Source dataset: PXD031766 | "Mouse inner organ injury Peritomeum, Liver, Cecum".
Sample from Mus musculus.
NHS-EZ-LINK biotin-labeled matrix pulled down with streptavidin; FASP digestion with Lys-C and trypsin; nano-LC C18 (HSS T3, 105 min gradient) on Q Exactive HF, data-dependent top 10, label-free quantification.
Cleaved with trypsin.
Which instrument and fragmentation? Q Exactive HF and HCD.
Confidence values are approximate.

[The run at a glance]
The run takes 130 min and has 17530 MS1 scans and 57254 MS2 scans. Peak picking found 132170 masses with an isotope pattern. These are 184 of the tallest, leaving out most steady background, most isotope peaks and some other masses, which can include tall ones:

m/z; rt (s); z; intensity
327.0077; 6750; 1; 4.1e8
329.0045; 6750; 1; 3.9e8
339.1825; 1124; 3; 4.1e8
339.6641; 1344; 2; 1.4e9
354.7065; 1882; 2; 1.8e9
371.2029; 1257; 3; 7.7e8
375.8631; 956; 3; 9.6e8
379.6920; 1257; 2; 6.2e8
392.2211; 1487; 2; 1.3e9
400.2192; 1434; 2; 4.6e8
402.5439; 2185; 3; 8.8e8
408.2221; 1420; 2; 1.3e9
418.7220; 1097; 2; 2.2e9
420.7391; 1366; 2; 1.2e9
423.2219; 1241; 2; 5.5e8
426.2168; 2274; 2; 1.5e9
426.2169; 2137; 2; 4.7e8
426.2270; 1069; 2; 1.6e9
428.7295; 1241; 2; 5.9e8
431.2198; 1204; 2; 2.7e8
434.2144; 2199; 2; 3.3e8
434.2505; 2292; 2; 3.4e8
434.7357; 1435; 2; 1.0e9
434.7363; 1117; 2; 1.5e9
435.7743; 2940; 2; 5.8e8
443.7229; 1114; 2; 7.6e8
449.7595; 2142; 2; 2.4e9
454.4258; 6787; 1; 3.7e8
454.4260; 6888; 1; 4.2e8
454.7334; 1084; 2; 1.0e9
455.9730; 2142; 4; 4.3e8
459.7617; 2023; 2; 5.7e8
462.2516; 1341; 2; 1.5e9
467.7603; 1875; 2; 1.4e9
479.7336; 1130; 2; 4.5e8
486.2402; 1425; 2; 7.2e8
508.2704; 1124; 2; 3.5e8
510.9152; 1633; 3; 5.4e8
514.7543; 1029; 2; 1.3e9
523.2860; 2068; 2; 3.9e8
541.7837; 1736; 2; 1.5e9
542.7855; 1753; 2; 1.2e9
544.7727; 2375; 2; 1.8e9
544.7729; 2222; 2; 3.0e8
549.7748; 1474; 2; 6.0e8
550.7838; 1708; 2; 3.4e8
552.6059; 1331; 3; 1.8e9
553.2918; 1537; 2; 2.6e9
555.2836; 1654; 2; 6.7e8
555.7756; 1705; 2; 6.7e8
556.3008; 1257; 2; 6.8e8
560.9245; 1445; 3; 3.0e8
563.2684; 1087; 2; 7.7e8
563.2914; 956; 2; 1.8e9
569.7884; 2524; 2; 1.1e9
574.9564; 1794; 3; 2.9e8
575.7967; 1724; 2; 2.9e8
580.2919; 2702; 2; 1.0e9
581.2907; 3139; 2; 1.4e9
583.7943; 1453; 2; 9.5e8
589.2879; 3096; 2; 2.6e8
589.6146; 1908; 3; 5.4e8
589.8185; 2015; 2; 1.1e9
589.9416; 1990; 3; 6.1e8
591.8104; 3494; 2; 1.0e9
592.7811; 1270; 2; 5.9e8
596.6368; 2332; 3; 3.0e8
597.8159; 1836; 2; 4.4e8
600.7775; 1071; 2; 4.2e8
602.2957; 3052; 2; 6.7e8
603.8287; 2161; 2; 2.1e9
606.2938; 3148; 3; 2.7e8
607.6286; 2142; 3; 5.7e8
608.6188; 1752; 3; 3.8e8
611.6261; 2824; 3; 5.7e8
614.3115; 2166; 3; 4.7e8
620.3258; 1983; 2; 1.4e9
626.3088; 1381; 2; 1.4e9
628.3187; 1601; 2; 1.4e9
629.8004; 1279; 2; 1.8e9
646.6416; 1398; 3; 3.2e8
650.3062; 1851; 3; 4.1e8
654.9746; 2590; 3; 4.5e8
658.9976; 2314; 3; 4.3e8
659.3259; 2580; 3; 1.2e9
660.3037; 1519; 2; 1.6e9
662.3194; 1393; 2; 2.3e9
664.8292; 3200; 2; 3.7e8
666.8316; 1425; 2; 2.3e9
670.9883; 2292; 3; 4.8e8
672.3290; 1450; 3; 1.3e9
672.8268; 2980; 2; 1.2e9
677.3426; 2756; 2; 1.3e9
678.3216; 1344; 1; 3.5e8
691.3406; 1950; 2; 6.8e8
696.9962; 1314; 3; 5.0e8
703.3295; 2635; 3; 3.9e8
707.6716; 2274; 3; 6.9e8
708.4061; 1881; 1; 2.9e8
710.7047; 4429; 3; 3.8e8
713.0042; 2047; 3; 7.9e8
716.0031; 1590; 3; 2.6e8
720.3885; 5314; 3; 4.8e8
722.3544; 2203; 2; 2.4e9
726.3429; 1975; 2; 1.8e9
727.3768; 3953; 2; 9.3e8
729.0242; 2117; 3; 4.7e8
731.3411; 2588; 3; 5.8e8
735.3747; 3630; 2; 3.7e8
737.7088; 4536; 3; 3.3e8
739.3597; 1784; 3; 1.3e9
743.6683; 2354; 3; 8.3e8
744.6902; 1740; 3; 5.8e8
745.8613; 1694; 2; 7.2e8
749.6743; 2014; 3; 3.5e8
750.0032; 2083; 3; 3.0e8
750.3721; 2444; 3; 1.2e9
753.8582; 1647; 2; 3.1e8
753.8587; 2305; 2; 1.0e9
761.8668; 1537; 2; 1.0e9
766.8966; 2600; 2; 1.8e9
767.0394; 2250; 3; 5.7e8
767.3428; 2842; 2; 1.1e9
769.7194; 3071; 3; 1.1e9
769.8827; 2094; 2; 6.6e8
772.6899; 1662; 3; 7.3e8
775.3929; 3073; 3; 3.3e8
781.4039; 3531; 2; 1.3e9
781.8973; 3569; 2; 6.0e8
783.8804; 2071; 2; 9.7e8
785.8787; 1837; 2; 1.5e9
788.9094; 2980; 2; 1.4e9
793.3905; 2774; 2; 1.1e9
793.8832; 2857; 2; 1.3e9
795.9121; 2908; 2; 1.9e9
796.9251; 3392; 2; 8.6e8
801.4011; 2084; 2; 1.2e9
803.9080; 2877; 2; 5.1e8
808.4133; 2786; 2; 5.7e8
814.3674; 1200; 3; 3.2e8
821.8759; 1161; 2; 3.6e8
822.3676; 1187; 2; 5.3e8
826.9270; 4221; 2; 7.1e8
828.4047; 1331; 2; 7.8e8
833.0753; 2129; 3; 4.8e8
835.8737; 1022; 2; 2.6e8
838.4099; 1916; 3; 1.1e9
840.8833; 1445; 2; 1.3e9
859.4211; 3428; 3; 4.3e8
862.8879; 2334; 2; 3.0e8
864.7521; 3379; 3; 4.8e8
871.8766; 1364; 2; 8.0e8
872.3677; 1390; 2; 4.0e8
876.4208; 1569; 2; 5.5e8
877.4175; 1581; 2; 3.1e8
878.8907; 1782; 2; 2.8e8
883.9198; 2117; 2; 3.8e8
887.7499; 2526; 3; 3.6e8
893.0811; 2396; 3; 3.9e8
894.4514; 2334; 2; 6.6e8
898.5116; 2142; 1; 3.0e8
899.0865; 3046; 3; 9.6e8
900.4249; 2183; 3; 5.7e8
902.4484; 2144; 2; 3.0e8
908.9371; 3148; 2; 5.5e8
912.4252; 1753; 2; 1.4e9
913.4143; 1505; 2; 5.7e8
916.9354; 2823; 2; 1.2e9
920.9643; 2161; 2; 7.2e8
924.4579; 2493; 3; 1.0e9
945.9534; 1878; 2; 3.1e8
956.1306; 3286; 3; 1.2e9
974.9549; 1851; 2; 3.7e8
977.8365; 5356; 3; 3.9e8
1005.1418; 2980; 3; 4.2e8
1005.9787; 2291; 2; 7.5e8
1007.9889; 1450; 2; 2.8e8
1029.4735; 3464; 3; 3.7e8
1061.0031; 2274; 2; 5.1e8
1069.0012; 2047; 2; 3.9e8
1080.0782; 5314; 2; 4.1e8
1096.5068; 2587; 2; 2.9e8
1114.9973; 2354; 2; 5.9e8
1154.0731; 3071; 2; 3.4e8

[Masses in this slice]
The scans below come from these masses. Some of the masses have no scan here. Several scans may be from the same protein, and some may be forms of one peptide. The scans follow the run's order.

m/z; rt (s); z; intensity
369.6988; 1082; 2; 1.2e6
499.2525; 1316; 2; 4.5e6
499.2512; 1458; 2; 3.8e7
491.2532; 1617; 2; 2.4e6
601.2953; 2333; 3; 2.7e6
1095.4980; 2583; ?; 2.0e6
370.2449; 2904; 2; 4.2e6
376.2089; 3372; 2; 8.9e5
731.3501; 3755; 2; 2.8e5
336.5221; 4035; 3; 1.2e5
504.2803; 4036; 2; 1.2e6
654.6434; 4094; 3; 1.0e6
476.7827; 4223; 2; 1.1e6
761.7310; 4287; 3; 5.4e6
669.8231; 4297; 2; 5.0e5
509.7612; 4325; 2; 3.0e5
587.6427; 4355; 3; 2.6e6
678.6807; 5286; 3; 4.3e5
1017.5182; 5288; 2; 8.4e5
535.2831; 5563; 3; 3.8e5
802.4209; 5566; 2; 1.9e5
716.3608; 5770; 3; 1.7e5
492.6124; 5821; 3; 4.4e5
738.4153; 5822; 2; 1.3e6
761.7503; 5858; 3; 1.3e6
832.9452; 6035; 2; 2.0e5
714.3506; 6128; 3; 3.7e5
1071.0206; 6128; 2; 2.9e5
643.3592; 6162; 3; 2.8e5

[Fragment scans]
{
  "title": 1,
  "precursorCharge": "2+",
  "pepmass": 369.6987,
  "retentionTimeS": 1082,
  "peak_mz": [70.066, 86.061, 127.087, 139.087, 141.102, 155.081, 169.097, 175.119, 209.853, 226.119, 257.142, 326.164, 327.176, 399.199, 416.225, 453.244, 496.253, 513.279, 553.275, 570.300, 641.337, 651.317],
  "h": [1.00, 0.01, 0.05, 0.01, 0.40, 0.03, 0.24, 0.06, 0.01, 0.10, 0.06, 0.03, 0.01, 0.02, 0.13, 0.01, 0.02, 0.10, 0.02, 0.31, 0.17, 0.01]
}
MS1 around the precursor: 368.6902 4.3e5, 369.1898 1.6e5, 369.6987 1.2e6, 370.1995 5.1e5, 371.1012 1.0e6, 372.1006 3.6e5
Explained peaks:
70.066	P immonium
127.087	int(PG-CO)
155.081	int(PG)
175.119	y1
226.119	b2
257.142	y5²⁺
399.199	y4-NH3
416.225	y4
496.253	y5-NH3
513.279	y5
First choice: QPPGSPR [possible, 45%]
From: Uncharacterized protein (Gm10602, Q3UUQ4), if the peptide is right

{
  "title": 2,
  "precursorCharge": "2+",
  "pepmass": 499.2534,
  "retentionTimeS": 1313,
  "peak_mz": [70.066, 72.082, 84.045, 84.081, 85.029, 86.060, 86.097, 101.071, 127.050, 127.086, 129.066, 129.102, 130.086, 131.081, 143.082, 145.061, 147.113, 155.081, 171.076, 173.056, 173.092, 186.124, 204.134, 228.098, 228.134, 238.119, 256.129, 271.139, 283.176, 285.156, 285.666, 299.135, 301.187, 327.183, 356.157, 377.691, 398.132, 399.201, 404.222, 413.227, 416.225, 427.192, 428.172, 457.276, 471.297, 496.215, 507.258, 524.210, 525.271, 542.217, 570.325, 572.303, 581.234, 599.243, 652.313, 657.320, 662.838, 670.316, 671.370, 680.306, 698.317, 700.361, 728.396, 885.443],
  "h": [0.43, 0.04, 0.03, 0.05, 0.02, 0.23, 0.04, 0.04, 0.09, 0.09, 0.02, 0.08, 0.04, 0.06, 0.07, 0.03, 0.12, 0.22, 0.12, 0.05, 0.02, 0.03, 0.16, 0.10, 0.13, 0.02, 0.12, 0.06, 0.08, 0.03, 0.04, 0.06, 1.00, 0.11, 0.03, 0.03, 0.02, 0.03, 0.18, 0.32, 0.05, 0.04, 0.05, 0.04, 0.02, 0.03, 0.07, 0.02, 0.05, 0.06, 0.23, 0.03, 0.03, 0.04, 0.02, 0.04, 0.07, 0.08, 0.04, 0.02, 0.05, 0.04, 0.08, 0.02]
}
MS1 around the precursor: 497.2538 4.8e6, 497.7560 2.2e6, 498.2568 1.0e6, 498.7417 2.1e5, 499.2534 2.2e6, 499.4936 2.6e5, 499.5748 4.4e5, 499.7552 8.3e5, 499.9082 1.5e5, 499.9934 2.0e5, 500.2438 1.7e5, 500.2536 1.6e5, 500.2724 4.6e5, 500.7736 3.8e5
Explained peaks:
70.066	P immonium
72.082	V immonium
84.081	K-NH3 immonium
127.086	int(PG-CO)
129.102	y1-H2O
130.086	y1-NH3
143.082	int(P(ox)G-CO)
145.061	a2
147.113	y1
155.081	int(PG)
171.076	int(P(ox)G)
173.056	b2
186.124	y2-H2O
204.134	y2
238.119	int(PGT-H2O)
256.129	int(PGT)
283.176	y3-H2O
285.666	y6²⁺
301.187	y3
327.183	y7-H2O²⁺
404.222	y9-H2O²⁺
413.227	y9²⁺
428.172	b5
457.276	y5
525.271	int(PGTP(ox)GV)
570.325	y6
671.370	y7
728.396	y8
First choice: GDPGTP(ox)GVPGK [probable, 90%]
From: Collagen alpha-1(IV) chain (Col4a1, P02463)

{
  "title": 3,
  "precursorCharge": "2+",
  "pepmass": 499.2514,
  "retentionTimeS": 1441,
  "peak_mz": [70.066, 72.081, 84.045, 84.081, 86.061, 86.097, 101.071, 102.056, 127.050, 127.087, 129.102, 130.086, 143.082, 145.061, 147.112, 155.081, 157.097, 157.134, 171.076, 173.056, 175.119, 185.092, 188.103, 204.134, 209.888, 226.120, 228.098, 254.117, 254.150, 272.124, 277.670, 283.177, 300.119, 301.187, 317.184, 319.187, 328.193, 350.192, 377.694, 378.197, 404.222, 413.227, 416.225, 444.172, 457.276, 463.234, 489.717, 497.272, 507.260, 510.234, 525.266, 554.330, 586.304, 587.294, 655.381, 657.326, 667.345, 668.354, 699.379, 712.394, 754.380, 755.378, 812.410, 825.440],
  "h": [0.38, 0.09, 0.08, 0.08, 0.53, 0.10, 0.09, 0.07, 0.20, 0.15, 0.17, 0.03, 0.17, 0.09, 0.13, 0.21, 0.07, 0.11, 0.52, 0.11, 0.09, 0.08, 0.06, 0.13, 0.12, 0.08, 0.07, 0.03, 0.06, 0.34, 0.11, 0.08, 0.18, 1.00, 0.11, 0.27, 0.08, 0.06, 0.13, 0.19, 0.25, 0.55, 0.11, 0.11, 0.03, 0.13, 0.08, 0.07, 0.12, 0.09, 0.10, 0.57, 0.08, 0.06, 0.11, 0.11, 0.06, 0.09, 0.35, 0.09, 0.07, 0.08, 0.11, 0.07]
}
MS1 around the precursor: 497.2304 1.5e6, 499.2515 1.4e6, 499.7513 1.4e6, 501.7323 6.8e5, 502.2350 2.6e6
The same precursor as scan 2, but 2 min later. A modification may sit on another residue here, which would move the fragments between the two sites. Recurring here: scan 2's b2, y1, y2, y3, y5 and y9²⁺.
Explained peaks:
70.066	P immonium
72.081	V immonium
84.081	K-NH3 immonium
127.087	int(PG-CO)
129.102	y1-H2O
130.086	y1-NH3
143.082	int(P(ox)G-CO)
145.061	a2
147.112	y1
155.081	int(PG)
157.097	int(GV)
171.076	int(P(ox)G)
173.056	b2
204.134	y2
254.150	int(PGV)
272.124	int(P(ox)GT)
277.670	y6²⁺
283.177	y3-H2O
301.187	y3
319.187	y7-H2O²⁺
328.193	y7²⁺
404.222	y9-H2O²⁺
413.227	y9²⁺
444.172	b5
457.276	y5
525.266	int(P(ox)GTPGV)
554.330	y6
655.381	y7
712.394	y8
825.440	y9
First choice: GDP(ox)GTPGVPGK [probable, 90%]
From: Collagen alpha-1(IV) chain (Col4a1, P02463)

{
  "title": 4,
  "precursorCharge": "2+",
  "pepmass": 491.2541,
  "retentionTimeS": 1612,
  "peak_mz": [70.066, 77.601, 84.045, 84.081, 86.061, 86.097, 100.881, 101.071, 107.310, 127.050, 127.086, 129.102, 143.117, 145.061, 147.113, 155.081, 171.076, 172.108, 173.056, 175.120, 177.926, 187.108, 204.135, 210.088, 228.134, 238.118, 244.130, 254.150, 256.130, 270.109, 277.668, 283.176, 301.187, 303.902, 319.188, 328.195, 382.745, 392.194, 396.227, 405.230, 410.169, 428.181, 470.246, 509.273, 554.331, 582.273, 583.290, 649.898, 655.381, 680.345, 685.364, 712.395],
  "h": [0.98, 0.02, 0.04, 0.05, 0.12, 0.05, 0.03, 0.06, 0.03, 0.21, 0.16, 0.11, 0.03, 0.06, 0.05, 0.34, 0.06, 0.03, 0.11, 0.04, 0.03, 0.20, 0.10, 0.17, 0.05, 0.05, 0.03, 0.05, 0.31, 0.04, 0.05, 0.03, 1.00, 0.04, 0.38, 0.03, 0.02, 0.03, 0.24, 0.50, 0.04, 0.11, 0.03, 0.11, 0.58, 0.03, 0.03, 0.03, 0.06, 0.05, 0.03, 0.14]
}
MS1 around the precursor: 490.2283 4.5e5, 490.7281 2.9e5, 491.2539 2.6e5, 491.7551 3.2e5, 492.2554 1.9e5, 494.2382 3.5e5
Against scan 3, this peptide measures about 15.99 Da lighter. The peaks in common include scan 3's y1, y2, y3, y6, y6²⁺, y7, y7²⁺ and y8. Shifted by that mass, divided by the ion's charge: that scan's b5 to 428.181, y9²⁺ to 405.230.
Explained peaks:
70.066	P immonium
84.081	K-NH3 immonium
127.086	int(PG-CO)
129.102	y1-H2O
145.061	a2
147.113	y1
155.081	int(PG)
173.056	b2
187.108	y2-NH3
204.135	y2
238.118	int(PGT-H2O)
254.150	int(PGV)
256.130	int(PGT)
270.109	b3
277.668	y6²⁺
283.176	y3-H2O
301.187	y3
319.188	y7-H2O²⁺
328.195	y7²⁺
396.227	y9-H2O²⁺
405.230	y9²⁺
410.169	b5-H2O
428.181	b5
509.273	int(PGTPGV)
554.331	y6
655.381	y7
712.395	y8
First choice: GDPGTPGVPGK [confident, 99%]
From: Collagen alpha-1(IV) chain (Col4a1, P02463)

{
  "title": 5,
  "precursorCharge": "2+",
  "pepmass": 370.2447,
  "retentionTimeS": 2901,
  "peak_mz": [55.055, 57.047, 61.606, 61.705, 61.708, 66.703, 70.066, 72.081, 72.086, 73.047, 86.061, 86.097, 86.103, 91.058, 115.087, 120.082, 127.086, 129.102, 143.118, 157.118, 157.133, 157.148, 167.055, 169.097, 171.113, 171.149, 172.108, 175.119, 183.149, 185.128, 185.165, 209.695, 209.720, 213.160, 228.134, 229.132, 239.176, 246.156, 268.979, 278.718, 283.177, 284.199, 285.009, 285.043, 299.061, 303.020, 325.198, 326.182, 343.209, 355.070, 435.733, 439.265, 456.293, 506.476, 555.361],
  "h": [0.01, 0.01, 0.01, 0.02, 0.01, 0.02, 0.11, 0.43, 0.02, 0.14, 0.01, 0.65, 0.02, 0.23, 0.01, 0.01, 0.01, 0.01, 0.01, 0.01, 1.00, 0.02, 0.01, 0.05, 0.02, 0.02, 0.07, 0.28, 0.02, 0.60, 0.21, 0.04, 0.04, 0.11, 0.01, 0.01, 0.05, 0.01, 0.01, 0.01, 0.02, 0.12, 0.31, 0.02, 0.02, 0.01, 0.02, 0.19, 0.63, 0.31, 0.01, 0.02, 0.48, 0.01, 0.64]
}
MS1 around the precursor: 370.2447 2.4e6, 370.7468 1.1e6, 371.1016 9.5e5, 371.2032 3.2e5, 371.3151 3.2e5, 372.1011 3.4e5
Explained peaks:
70.066	P immonium
72.081	V immonium
86.097	L/I immonium
157.133	a2
169.097	int(PA)
175.119	y1
185.128	b2
185.165	int(LV-CO)
213.160	int(LV)
229.132	y2-NH3
246.156	y2
284.199	b3
325.198	y3-H2O
326.182	y3-NH3
343.209	y3
439.265	y4-NH3
456.293	y4
555.361	y5
First choice: ALVLPAR [confident, 98%]
From: Collagen, type VI, alpha 3 (Col6a3, J3QQ16)

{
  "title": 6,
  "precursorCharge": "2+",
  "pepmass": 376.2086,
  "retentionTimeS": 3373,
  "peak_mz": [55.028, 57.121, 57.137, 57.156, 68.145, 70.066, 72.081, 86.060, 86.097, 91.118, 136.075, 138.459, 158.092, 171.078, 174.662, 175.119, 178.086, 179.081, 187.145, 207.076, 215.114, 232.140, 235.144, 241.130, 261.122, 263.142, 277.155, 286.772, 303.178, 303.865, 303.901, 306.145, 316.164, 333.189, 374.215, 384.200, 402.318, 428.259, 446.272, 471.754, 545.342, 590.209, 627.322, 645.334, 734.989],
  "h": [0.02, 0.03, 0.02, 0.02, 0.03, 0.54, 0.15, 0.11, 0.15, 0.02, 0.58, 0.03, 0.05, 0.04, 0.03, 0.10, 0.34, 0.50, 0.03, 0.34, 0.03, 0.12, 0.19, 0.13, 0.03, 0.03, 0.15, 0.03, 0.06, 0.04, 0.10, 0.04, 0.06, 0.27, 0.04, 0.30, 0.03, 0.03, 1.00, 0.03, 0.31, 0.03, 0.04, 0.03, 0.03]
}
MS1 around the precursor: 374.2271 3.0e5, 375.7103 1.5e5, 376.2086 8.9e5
Explained peaks:
86.097	L/I immonium
158.092	y1-NH3
175.119	y1
215.114	y2-NH3
232.140	y2
306.145	b3
316.164	y3-NH3
333.189	y3
428.259	y4-H2O
446.272	y4
First choice: SFALTGR [probable, 95%]
From: Titin (Ttn, A2ASS6)

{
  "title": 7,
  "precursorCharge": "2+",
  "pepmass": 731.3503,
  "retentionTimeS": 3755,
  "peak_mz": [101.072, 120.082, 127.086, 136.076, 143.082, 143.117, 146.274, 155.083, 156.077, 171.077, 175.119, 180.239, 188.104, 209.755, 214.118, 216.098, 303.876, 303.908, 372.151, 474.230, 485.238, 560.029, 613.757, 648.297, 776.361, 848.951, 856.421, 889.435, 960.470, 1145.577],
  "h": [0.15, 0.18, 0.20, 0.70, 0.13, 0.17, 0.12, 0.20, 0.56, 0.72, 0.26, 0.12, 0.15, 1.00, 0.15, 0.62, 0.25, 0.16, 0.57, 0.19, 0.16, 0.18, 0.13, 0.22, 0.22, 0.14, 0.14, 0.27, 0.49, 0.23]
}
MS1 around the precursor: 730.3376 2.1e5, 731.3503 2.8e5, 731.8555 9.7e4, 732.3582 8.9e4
Explained peaks:
101.072	Q immonium
136.076	Y immonium
156.077	y1
188.104	a2
216.098	b2
372.151	y3
485.238	y4
648.297	y5
776.361	y6
889.435	y7
960.470	y8
1145.577	y10
First choice: TNTGQALQYLSEH [confident, 99%]
From: von Willebrand factor (Vwf, Q8CIZ8)

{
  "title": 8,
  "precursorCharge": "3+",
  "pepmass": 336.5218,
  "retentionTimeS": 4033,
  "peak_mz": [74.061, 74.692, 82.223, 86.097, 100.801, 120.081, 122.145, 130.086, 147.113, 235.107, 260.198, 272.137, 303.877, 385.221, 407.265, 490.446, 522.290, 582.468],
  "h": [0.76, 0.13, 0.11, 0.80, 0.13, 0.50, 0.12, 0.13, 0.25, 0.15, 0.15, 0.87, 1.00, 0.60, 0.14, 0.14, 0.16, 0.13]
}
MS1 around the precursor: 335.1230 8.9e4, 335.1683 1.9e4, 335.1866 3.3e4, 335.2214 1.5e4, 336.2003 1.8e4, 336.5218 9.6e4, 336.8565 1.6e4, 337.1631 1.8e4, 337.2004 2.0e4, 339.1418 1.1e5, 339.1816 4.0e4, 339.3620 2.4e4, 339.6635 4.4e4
Explained peaks:
74.061	y1²⁺
86.097	L/I immonium
120.081	F immonium
130.086	y1-NH3
147.113	y1
260.198	y2
272.137	b2
385.221	b3
407.265	y3
522.290	y4
First choice: RDLTDFLK [confident, 99%]
From: Collagen, type VI, alpha 3 (Col6a3, J3QQ16)

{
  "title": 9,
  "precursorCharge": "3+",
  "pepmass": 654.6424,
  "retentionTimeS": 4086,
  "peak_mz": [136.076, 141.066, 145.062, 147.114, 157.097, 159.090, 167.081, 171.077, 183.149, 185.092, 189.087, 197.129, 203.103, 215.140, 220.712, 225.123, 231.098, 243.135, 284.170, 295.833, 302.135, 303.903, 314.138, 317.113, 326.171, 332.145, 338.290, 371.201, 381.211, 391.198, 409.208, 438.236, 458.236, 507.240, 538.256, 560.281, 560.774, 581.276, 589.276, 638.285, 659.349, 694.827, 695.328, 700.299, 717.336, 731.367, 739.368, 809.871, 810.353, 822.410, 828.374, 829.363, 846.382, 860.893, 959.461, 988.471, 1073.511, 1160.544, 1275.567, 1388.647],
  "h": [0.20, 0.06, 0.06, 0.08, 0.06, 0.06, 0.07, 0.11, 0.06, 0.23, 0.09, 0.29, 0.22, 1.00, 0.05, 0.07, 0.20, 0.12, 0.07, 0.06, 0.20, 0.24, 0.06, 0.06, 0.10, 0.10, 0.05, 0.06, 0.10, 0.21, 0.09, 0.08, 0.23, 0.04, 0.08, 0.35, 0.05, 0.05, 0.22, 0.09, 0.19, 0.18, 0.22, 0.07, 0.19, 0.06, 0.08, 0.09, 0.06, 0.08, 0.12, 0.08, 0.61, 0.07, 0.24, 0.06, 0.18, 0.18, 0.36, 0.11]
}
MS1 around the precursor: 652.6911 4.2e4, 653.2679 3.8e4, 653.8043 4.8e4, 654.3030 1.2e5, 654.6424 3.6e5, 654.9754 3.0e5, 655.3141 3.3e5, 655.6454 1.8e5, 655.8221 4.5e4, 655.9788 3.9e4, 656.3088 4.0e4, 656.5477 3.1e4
Explained peaks:
147.114	y1
185.092	int(TT-H2O)
203.103	int(TT)
215.140	a2
225.123	b2-H2O
231.098	int(TE)
243.135	b2
284.170	y2
314.138	int(TTE-H2O)
326.171	b3-H2O
332.145	int(TTE)
371.201	y3
458.236	y4
589.276	y5
638.285	y11²⁺
694.827	y12²⁺
695.328	y12²⁺ M+1
700.299	y6-NH3
717.336	y6
809.871	y14²⁺
828.374	y7-H2O
829.363	y7-NH3
846.382	y7
959.461	y8
1073.511	y9
1160.544	y10
1275.567	y11
1388.647	y12
First choice: ELTTEIDSNIEQMSSHK [confident, 99%]
From: Keratin, type I cytoskeletal 10 (Krt10, P02535) (or a close relative), a common contaminant

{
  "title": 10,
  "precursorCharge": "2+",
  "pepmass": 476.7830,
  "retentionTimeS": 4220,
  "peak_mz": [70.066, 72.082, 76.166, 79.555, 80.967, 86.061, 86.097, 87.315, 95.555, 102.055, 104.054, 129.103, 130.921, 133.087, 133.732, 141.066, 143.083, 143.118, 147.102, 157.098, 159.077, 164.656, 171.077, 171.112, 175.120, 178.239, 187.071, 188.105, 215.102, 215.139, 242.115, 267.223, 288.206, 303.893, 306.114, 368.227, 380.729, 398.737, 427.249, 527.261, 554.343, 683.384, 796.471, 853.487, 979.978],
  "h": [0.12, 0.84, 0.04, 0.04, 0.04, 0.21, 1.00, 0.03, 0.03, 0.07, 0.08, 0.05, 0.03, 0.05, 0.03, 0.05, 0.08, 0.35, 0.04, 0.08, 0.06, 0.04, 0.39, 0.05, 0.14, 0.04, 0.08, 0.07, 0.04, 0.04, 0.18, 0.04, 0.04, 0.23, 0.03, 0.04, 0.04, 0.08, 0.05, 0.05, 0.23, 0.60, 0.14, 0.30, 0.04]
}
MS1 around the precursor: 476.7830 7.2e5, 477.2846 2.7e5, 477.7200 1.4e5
Explained peaks:
72.082	V immonium
86.097	L/I immonium
102.055	E immonium
129.103	a2
143.118	int(GI-CO)
157.098	b2
171.112	int(GI)
175.120	y1
288.206	y2
380.729	b7-H2O²⁺
398.737	y6²⁺
427.249	y7²⁺
554.343	y4
683.384	y5
796.471	y6
853.487	y7
First choice: VGIEH(ox)LLR [likely, 75%]
From: Collagen, type VI, alpha 3 (Col6a3, J3QQ16), if the peptide is right

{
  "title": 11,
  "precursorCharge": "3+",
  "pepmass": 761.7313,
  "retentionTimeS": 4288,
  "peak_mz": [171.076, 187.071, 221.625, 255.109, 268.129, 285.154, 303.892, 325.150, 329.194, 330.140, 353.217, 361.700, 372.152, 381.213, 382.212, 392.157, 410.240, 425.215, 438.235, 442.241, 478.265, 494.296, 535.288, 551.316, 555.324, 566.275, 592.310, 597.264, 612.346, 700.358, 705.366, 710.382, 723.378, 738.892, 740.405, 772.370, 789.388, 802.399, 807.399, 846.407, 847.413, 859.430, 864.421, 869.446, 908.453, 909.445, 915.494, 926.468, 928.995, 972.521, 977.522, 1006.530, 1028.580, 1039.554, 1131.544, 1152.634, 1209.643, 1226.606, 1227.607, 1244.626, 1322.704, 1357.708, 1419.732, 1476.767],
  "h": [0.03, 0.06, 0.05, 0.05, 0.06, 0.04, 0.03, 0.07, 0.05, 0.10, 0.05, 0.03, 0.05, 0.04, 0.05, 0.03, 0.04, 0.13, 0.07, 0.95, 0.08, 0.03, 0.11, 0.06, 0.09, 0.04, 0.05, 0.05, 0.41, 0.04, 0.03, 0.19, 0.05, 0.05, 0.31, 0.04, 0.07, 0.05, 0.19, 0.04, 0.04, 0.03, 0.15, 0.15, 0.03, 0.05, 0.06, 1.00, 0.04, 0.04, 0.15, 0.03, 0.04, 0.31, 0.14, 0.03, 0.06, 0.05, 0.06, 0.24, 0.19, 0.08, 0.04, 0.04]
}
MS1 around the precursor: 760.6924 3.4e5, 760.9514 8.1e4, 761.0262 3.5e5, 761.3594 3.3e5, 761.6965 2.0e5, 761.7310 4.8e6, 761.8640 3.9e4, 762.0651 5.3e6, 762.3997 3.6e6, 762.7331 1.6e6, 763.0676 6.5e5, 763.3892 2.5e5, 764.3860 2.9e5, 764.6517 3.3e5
Explained peaks:
171.076	int(P(ox)G)
187.071	int(GE)
221.625	y4²⁺
255.109	b3-H2O
268.129	int(GPP(ox))
325.150	int(GPP(ox)G)
329.194	y3
330.140	b4
372.152	int(GEQG)
381.213	int(P(ox)GPI)
425.215	y4-NH3
438.235	int(P(ox)GPIG)
442.241	y4
478.265	int(PP(ox)GPI)
494.296	int(PP(ox)GLI)
535.288	int(PP(ox)GPIG)
551.316	int(PP(ox)GLIG)
555.324	y5
597.264	b7
612.346	y6
710.382	y14²⁺
723.378	y7-NH3
738.892	y15²⁺
740.405	y7
789.388	b9-H2O
807.399	b9
846.407	b10-H2O
847.413	b10-H2O M+1
864.421	b10
869.446	y8
908.453	y9-H2O
909.445	y9-NH3
926.468	y9
928.995	y19²⁺
977.522	y20²⁺
1039.554	y10
1131.544	b13
1152.634	y11
1226.606	b14-H2O
1227.607	b14-NH3
1244.626	b14
1322.704	y13
1357.708	b15
1476.767	y15
First choice: GSQGPP(ox)GPIGPP(ox)GLIGEQGIP(ox)GPR [likely, 70%]
From: Collagen, type VI, alpha 3 (Col6a3, J3QQ16), if the peptide is right

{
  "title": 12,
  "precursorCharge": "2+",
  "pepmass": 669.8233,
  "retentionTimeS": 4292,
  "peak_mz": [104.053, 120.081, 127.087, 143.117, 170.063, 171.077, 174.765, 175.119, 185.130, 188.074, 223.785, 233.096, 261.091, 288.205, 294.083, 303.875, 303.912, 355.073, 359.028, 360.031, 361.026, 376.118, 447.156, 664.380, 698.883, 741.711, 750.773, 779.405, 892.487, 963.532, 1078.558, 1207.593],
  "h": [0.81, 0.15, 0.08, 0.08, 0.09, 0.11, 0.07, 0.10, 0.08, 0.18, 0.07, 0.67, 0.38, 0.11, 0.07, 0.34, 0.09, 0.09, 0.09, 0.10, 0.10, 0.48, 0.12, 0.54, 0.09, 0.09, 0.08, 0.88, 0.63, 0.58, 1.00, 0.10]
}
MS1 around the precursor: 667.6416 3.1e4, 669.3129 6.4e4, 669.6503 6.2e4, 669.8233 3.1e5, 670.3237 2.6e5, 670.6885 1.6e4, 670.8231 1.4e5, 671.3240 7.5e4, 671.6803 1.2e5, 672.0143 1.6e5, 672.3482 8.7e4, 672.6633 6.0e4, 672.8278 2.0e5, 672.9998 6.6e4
Explained peaks:
104.053	M immonium
175.119	y1
185.130	int(AL)
233.096	a2
261.091	b2
288.205	y2
376.118	b3
447.156	b4
664.380	y5
779.405	y6
892.487	y7
963.532	y8
1078.558	y9
1207.593	y10
First choice: MEDALDNYVIR [confident, 99%]
From: Propionyl-CoA carboxylase alpha chain, mitochondrial (Pcca, Q91ZA3)

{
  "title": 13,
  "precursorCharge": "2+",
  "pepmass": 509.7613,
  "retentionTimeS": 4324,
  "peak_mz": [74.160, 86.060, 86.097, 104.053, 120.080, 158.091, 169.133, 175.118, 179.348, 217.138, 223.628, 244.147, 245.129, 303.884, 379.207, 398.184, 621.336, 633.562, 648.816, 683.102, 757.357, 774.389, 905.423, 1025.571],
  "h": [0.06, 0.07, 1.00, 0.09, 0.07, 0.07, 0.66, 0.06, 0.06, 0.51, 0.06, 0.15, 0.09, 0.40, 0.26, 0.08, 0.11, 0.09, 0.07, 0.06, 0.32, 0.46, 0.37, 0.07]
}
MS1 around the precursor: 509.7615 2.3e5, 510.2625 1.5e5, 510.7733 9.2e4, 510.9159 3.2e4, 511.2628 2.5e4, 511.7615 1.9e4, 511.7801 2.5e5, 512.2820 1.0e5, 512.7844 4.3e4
Explained peaks:
86.097	L/I immonium
104.053	M immonium
120.080	F immonium
158.091	y1-NH3
175.118	y1
217.138	a2
245.129	b2
379.207	y3
398.184	b3
621.336	y5
757.357	y6-NH3
774.389	y6
905.423	y7
First choice: LMH(ox)LEFGR [probable, 90%]
From: Collagen, type VI, alpha 3 (Col6a3, J3QQ16)

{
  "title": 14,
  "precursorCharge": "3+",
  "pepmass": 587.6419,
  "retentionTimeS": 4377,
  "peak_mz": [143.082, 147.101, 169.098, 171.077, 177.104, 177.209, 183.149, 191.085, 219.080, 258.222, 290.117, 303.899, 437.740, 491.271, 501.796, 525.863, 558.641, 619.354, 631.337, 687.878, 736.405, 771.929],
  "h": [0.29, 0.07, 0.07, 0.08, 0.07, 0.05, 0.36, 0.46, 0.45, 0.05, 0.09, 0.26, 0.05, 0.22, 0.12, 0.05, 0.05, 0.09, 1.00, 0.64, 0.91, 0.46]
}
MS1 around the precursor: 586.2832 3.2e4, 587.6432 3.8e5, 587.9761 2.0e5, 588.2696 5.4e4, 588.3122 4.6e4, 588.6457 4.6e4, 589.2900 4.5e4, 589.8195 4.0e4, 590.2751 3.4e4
Explained peaks:
169.098	int(AP)
191.085	a2
219.080	b2
290.117	b3
491.271	y13³⁺
501.796	y8²⁺
619.354	y5
631.337	y11²⁺
687.878	y12²⁺
736.405	y13²⁺
771.929	y14²⁺
First choice: SMAPISGDNIRPFISR [probable, 90%]
From: Collagen alpha-1(IV) chain (Col4a1, P02463)

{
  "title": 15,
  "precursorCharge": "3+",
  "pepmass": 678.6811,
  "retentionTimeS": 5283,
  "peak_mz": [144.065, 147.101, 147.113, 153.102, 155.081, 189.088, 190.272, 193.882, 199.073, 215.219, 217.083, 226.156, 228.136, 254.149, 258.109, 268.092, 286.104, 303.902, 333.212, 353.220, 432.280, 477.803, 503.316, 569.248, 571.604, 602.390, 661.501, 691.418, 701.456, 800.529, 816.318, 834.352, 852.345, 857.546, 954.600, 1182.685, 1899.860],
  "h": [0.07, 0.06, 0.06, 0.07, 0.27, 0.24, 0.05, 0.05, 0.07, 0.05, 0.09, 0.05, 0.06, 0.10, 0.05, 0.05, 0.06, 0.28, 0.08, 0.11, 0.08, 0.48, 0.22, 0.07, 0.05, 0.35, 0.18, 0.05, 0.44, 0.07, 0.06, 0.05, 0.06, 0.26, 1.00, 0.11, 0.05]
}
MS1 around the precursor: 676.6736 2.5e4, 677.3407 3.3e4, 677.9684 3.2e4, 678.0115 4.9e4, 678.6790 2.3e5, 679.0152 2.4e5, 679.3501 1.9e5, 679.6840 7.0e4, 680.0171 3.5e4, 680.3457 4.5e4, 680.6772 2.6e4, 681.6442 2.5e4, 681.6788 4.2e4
Explained peaks:
147.113	y1
155.081	int(PG)
189.088	a2
199.073	b2-H2O
217.083	b2
254.149	int(PGV)
286.104	b3-H2O
333.212	y3
353.220	int(PGVV)
432.280	y4
477.803	y10²⁺
503.316	y5
602.390	y6
701.456	y7
800.529	y8
852.345	b8
857.546	y9
954.600	y10
1182.685	y12
First choice: DTSSTLC(cam)SPMPGVVVAVSVK [confident, 99%]
From: Propionyl-CoA carboxylase alpha chain, mitochondrial (Pcca, Q91ZA3)

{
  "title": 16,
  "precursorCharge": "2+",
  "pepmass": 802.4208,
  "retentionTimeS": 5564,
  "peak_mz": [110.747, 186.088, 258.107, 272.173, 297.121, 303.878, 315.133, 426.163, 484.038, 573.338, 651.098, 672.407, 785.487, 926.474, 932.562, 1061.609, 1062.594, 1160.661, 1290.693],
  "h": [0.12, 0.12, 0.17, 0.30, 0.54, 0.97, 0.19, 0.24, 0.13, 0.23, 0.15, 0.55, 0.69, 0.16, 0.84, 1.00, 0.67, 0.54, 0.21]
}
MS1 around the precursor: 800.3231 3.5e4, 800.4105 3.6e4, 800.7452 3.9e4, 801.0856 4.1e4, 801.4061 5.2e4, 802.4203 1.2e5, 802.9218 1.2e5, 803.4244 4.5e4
Explained peaks:
186.088	int(GQ)
272.173	y2
297.121	b3-H2O
315.133	b3
426.163	b4-H2O
573.338	y5
672.407	y6
785.487	y7
932.562	y8
1061.609	y9
1160.661	y10
First choice: EGQEVEFLVTSLPR [confident, 99%]
From: Laminin subunit beta-2 (Lamb2, Q61292)

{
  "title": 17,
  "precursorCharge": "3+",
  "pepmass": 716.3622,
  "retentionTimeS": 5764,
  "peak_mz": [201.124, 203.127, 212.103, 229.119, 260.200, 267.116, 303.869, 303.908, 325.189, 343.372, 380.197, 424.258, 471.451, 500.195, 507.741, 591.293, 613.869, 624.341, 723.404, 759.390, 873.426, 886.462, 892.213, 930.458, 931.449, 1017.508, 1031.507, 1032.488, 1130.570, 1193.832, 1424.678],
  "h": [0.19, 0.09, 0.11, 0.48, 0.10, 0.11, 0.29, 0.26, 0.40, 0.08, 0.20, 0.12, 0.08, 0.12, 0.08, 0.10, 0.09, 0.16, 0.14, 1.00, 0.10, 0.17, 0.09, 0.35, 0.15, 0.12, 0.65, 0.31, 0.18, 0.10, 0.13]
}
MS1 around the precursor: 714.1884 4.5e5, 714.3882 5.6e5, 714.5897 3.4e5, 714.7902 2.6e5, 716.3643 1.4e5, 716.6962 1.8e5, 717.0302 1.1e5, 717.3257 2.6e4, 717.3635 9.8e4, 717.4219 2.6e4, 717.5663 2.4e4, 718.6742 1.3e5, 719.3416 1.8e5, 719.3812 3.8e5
Explained peaks:
201.124	a2
212.103	int(PN)
229.119	b2
260.200	y2
325.189	int(PNL)
380.197	y7²⁺
424.258	int(PNLV)
507.741	y10-NH3²⁺
591.293	y5
624.341	b6
723.404	b7
759.390	y7
873.426	y8
886.462	b8
930.458	y9
1017.508	b9
1031.507	y10
1130.570	y11
1424.678	y13
First choice: VEAPNLVYMVTGNPASDEIK [confident, 99%]
From: von Willebrand factor (Vwf, Q8CIZ8)

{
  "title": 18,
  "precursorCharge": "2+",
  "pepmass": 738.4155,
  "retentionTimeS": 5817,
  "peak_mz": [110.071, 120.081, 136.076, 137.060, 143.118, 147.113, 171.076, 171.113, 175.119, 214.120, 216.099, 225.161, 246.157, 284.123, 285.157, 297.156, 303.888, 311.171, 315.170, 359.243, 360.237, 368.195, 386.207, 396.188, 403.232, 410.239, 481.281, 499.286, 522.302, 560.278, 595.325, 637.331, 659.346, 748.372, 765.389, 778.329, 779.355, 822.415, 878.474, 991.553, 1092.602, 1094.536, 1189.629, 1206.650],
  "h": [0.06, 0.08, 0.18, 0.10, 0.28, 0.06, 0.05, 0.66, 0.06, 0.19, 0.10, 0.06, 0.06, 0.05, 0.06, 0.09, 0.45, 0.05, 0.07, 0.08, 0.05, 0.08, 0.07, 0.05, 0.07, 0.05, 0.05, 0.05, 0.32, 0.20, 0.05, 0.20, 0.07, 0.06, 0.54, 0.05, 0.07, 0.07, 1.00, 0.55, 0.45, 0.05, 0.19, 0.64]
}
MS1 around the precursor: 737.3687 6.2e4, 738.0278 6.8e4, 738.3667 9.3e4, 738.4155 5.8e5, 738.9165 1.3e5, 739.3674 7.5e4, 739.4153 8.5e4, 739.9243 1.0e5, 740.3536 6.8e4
Explained peaks:
136.076	Y immonium
143.118	a2
171.113	b2
175.119	y1
214.120	int(VN)
216.099	int(NT)
246.157	y2
285.157	int(AVN)
359.243	y3
522.302	y4
637.331	y5
765.389	y6
878.474	y7
991.553	y8
1092.602	y9
1189.629	y10-NH3
1206.650	y10
First choice: VAVNTLLQDYLAR [confident, 99%]
From: Cartilage intermediate layer protein 2 (Cilp2, D3Z7H8)

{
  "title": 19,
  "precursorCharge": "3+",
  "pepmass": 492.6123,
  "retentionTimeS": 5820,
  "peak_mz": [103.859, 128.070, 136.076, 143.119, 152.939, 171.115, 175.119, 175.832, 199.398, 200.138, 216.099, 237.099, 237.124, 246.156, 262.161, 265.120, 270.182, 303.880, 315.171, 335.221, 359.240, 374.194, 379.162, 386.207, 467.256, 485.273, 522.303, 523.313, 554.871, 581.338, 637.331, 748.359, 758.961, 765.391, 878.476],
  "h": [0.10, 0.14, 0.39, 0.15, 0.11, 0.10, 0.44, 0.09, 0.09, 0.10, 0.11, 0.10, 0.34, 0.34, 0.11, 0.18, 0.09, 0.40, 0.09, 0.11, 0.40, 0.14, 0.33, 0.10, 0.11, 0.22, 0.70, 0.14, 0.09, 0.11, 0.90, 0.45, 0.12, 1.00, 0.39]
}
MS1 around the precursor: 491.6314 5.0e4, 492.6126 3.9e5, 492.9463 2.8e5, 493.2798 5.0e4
The same neutral mass as scan 18, at another charge and at about the same time. The peaks in common include scan 18's b2, y1, y2, y3, y4, y5, y6 and y7.
Explained peaks:
136.076	Y immonium
143.119	a2
171.115	b2
175.119	y1
216.099	int(NT)
246.156	y2
270.182	b3
359.240	y3
374.194	y6-H2O²⁺
386.207	int(AVNT)
485.273	b5
522.303	y4
637.331	y5
748.359	y6-NH3
765.391	y6
878.476	y7
First choice: VAVNTLLQDYLAR [confident, 99%]
From: Cartilage intermediate layer protein 2 (Cilp2, D3Z7H8)

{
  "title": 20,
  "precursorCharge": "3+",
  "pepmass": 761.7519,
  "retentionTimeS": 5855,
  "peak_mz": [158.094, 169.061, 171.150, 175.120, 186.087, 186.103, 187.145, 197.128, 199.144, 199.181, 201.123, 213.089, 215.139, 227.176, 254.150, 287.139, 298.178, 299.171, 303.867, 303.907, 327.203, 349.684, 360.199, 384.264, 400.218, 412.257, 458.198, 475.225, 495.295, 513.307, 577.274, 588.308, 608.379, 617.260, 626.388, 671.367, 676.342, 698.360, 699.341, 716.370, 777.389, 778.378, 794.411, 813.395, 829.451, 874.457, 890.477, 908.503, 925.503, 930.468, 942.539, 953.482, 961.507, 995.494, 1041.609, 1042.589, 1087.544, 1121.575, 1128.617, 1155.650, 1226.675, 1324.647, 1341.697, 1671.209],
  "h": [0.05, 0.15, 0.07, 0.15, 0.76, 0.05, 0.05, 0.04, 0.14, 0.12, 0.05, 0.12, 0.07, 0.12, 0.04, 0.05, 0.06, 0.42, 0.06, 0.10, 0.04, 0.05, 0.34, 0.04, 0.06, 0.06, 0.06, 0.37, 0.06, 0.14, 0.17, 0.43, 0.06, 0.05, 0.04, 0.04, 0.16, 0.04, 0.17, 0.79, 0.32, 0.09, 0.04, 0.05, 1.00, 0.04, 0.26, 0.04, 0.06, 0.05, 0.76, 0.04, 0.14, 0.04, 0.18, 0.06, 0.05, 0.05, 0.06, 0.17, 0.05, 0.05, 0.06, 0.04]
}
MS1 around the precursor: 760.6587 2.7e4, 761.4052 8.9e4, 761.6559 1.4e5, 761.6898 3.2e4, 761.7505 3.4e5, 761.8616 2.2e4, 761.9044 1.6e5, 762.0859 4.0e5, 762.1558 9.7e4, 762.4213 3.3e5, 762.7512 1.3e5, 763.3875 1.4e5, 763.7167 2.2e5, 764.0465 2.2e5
Explained peaks:
158.094	a2
169.061	b2-NH3
175.120	y1
186.087	b2
187.145	int(LT-CO)
197.128	int(LT-H2O)
199.181	int(IL-CO)
215.139	int(LT)
227.176	int(IL)
299.171	b3
327.203	int(NVL)
349.684	y6-H2O²⁺
360.199	y3
412.257	b4
458.198	y4-NH3
475.225	y4
495.295	b5-H2O
513.307	b5
588.308	y5
608.379	b6-H2O
626.388	b6
698.360	y6-H2O
699.341	y6-NH3
716.370	y6
829.451	y7
925.503	b9-H2O
942.539	y8
1041.609	y9
1155.650	y10
1226.675	y11
1341.697	b13
First choice: GQILTLTTDNANVLLQIDNAR [confident, 99%]
From: Keratin, type I cytoskeletal 10 (Krt10, P02535) (or a close relative), a common contaminant

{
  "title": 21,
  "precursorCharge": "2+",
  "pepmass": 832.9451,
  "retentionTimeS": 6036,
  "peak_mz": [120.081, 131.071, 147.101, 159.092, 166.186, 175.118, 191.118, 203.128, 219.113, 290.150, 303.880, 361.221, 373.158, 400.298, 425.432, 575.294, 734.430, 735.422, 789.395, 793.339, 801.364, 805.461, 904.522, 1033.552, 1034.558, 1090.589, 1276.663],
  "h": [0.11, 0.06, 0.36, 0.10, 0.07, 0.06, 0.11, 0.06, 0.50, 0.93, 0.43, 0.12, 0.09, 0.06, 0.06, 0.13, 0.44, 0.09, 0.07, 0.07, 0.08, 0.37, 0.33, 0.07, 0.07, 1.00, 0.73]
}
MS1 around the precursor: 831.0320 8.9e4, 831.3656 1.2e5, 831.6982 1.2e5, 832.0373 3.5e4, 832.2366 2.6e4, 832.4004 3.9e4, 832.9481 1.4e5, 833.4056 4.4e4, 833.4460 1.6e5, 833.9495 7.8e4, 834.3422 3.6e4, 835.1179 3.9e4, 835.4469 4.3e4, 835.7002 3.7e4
Explained peaks:
120.081	F immonium
159.092	W immonium
175.118	y1
191.118	a2
219.113	b2
290.150	b3
575.294	b5
734.430	y6
805.461	y7
904.522	y8
1033.552	y9
1034.558	y9 M+1
1090.589	y10
1276.663	y11
First choice: AFAVWGEVAPLTFTR [confident, 99%]
From: Matrix metalloproteinase-9 (Mmp9, P41245)

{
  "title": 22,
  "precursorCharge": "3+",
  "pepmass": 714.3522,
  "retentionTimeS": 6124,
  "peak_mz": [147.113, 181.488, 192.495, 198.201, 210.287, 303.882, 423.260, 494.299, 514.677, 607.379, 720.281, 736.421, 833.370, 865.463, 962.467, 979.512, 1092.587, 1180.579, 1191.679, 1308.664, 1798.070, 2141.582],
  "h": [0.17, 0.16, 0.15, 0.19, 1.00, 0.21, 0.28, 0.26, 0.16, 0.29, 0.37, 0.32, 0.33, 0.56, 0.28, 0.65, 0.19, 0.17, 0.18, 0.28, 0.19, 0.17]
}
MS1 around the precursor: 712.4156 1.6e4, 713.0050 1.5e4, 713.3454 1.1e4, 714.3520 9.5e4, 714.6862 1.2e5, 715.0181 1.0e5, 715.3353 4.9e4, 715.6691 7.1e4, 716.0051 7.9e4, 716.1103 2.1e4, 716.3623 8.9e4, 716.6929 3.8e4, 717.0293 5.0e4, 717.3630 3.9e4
Explained peaks:
147.113	y1
423.260	y3
494.299	y4
607.379	y5
720.281	b6
736.421	y6
833.370	b7
865.463	y7
962.467	y8-NH3
979.512	y8
1092.587	y9
1308.664	y11
First choice: SDLEM(ox)QIESLNEELAYLK [confident, 99%]
From: Keratin, type I cytoskeletal 10 (Krt10, P02535) (or a close relative), a common contaminant

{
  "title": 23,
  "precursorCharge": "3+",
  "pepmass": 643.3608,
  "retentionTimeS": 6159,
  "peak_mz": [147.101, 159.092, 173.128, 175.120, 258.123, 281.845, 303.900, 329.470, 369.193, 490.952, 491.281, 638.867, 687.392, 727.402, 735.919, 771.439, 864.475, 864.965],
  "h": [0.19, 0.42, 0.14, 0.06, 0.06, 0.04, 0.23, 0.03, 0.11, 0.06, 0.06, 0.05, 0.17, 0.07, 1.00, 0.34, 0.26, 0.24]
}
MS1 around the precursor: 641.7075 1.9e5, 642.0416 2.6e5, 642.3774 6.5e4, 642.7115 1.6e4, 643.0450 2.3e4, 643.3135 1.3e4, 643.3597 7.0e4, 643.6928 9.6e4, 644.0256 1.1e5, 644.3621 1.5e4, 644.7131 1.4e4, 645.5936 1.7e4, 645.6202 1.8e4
Explained peaks: no ion series assigned
First choice: no confident match

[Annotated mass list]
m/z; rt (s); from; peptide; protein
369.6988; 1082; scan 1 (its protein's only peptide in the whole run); QPPGSPR (only a guess); Uncharacterized protein (Q3UUQ4), if the peptide is right (rests on one peptide)
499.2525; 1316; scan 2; GDPGTP(ox)GVPGK; Col4a1
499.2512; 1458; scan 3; GDP(ox)GTPGVPGK; Col4a1
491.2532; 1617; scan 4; GDPGTPGVPGK; Col4a1
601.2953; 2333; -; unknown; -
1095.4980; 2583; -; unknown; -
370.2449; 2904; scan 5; ALVLPAR; Col6a3
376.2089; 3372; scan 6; SFALTGR; Ttn
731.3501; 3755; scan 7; TNTGQALQYLSEH; Vwf
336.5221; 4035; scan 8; RDLTDFLK; Col6a3
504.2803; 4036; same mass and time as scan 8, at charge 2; RDLTDFLK; Col6a3
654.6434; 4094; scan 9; ELTTEIDSNIEQMSSHK; Krt10 (or a close relative), a contaminant
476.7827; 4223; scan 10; VGIEH(ox)LLR (uncertain); Col6a3, if the peptide is right
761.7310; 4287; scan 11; GSQGPP(ox)GPIGPP(ox)GLIGEQGIP(ox)GPR (uncertain); Col6a3, if the peptide is right
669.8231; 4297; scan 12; MEDALDNYVIR; Pcca
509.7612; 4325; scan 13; LMH(ox)LEFGR; Col6a3
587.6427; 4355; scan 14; SMAPISGDNIRPFISR; Col4a1
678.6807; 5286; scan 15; DTSSTLC(cam)SPMPGVVVAVSVK; Pcca
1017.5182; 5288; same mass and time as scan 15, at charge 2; DTSSTLC(cam)SPMPGVVVAVSVK; Pcca
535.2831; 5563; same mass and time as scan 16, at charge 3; EGQEVEFLVTSLPR; Lamb2
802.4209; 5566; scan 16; EGQEVEFLVTSLPR; Lamb2
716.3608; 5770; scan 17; VEAPNLVYMVTGNPASDEIK; Vwf
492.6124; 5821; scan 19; VAVNTLLQDYLAR; Cilp2
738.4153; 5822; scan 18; VAVNTLLQDYLAR; Cilp2
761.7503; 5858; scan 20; GQILTLTTDNANVLLQIDNAR; Krt10 (or a close relative), a contaminant
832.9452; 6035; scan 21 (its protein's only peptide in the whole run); AFAVWGEVAPLTFTR; Mmp9 (rests on one peptide)
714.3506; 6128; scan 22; SDLEM(ox)QIESLNEELAYLK; Krt10 (or a close relative), a contaminant
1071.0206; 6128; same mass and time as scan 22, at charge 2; SDLEM(ox)QIESLNEELAYLK; Krt10 (or a close relative), a contaminant
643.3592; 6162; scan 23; unknown; -

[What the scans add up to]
- Scans 2, 3, 4 and 14: 2 peptides of Collagen alpha-1(IV) chain (Col4a1, P02463). These scans cover residues 969-979 and 1532-1547 of its 1669 residues.
- Scans 5, 8 and 13: 3 peptides of Collagen, type VI, alpha 3 (Col6a3, J3QQ16). These scans cover residues 1381-1388 and 1955-1969 of its 2677 residues. Scans 10 and 11 may belong here too.
- Scans 7 and 17: 2 peptides of von Willebrand factor (Vwf, Q8CIZ8). These scans cover residues 1576-1588 and 1598-1617 of its 2813 residues.
- Scans 9, 20 and 22: 3 peptides of Keratin, type I cytoskeletal 10 (Krt10, P02535), a common contaminant. These scans cover residues 206-226, 265-282 and 344-360 of its 570 residues.
- Scans 12 and 15: 2 peptides of Propionyl-CoA carboxylase alpha chain, mitochondrial (Pcca, Q91ZA3). These scans cover residues 462-472 and 653-672 of its 724 residues.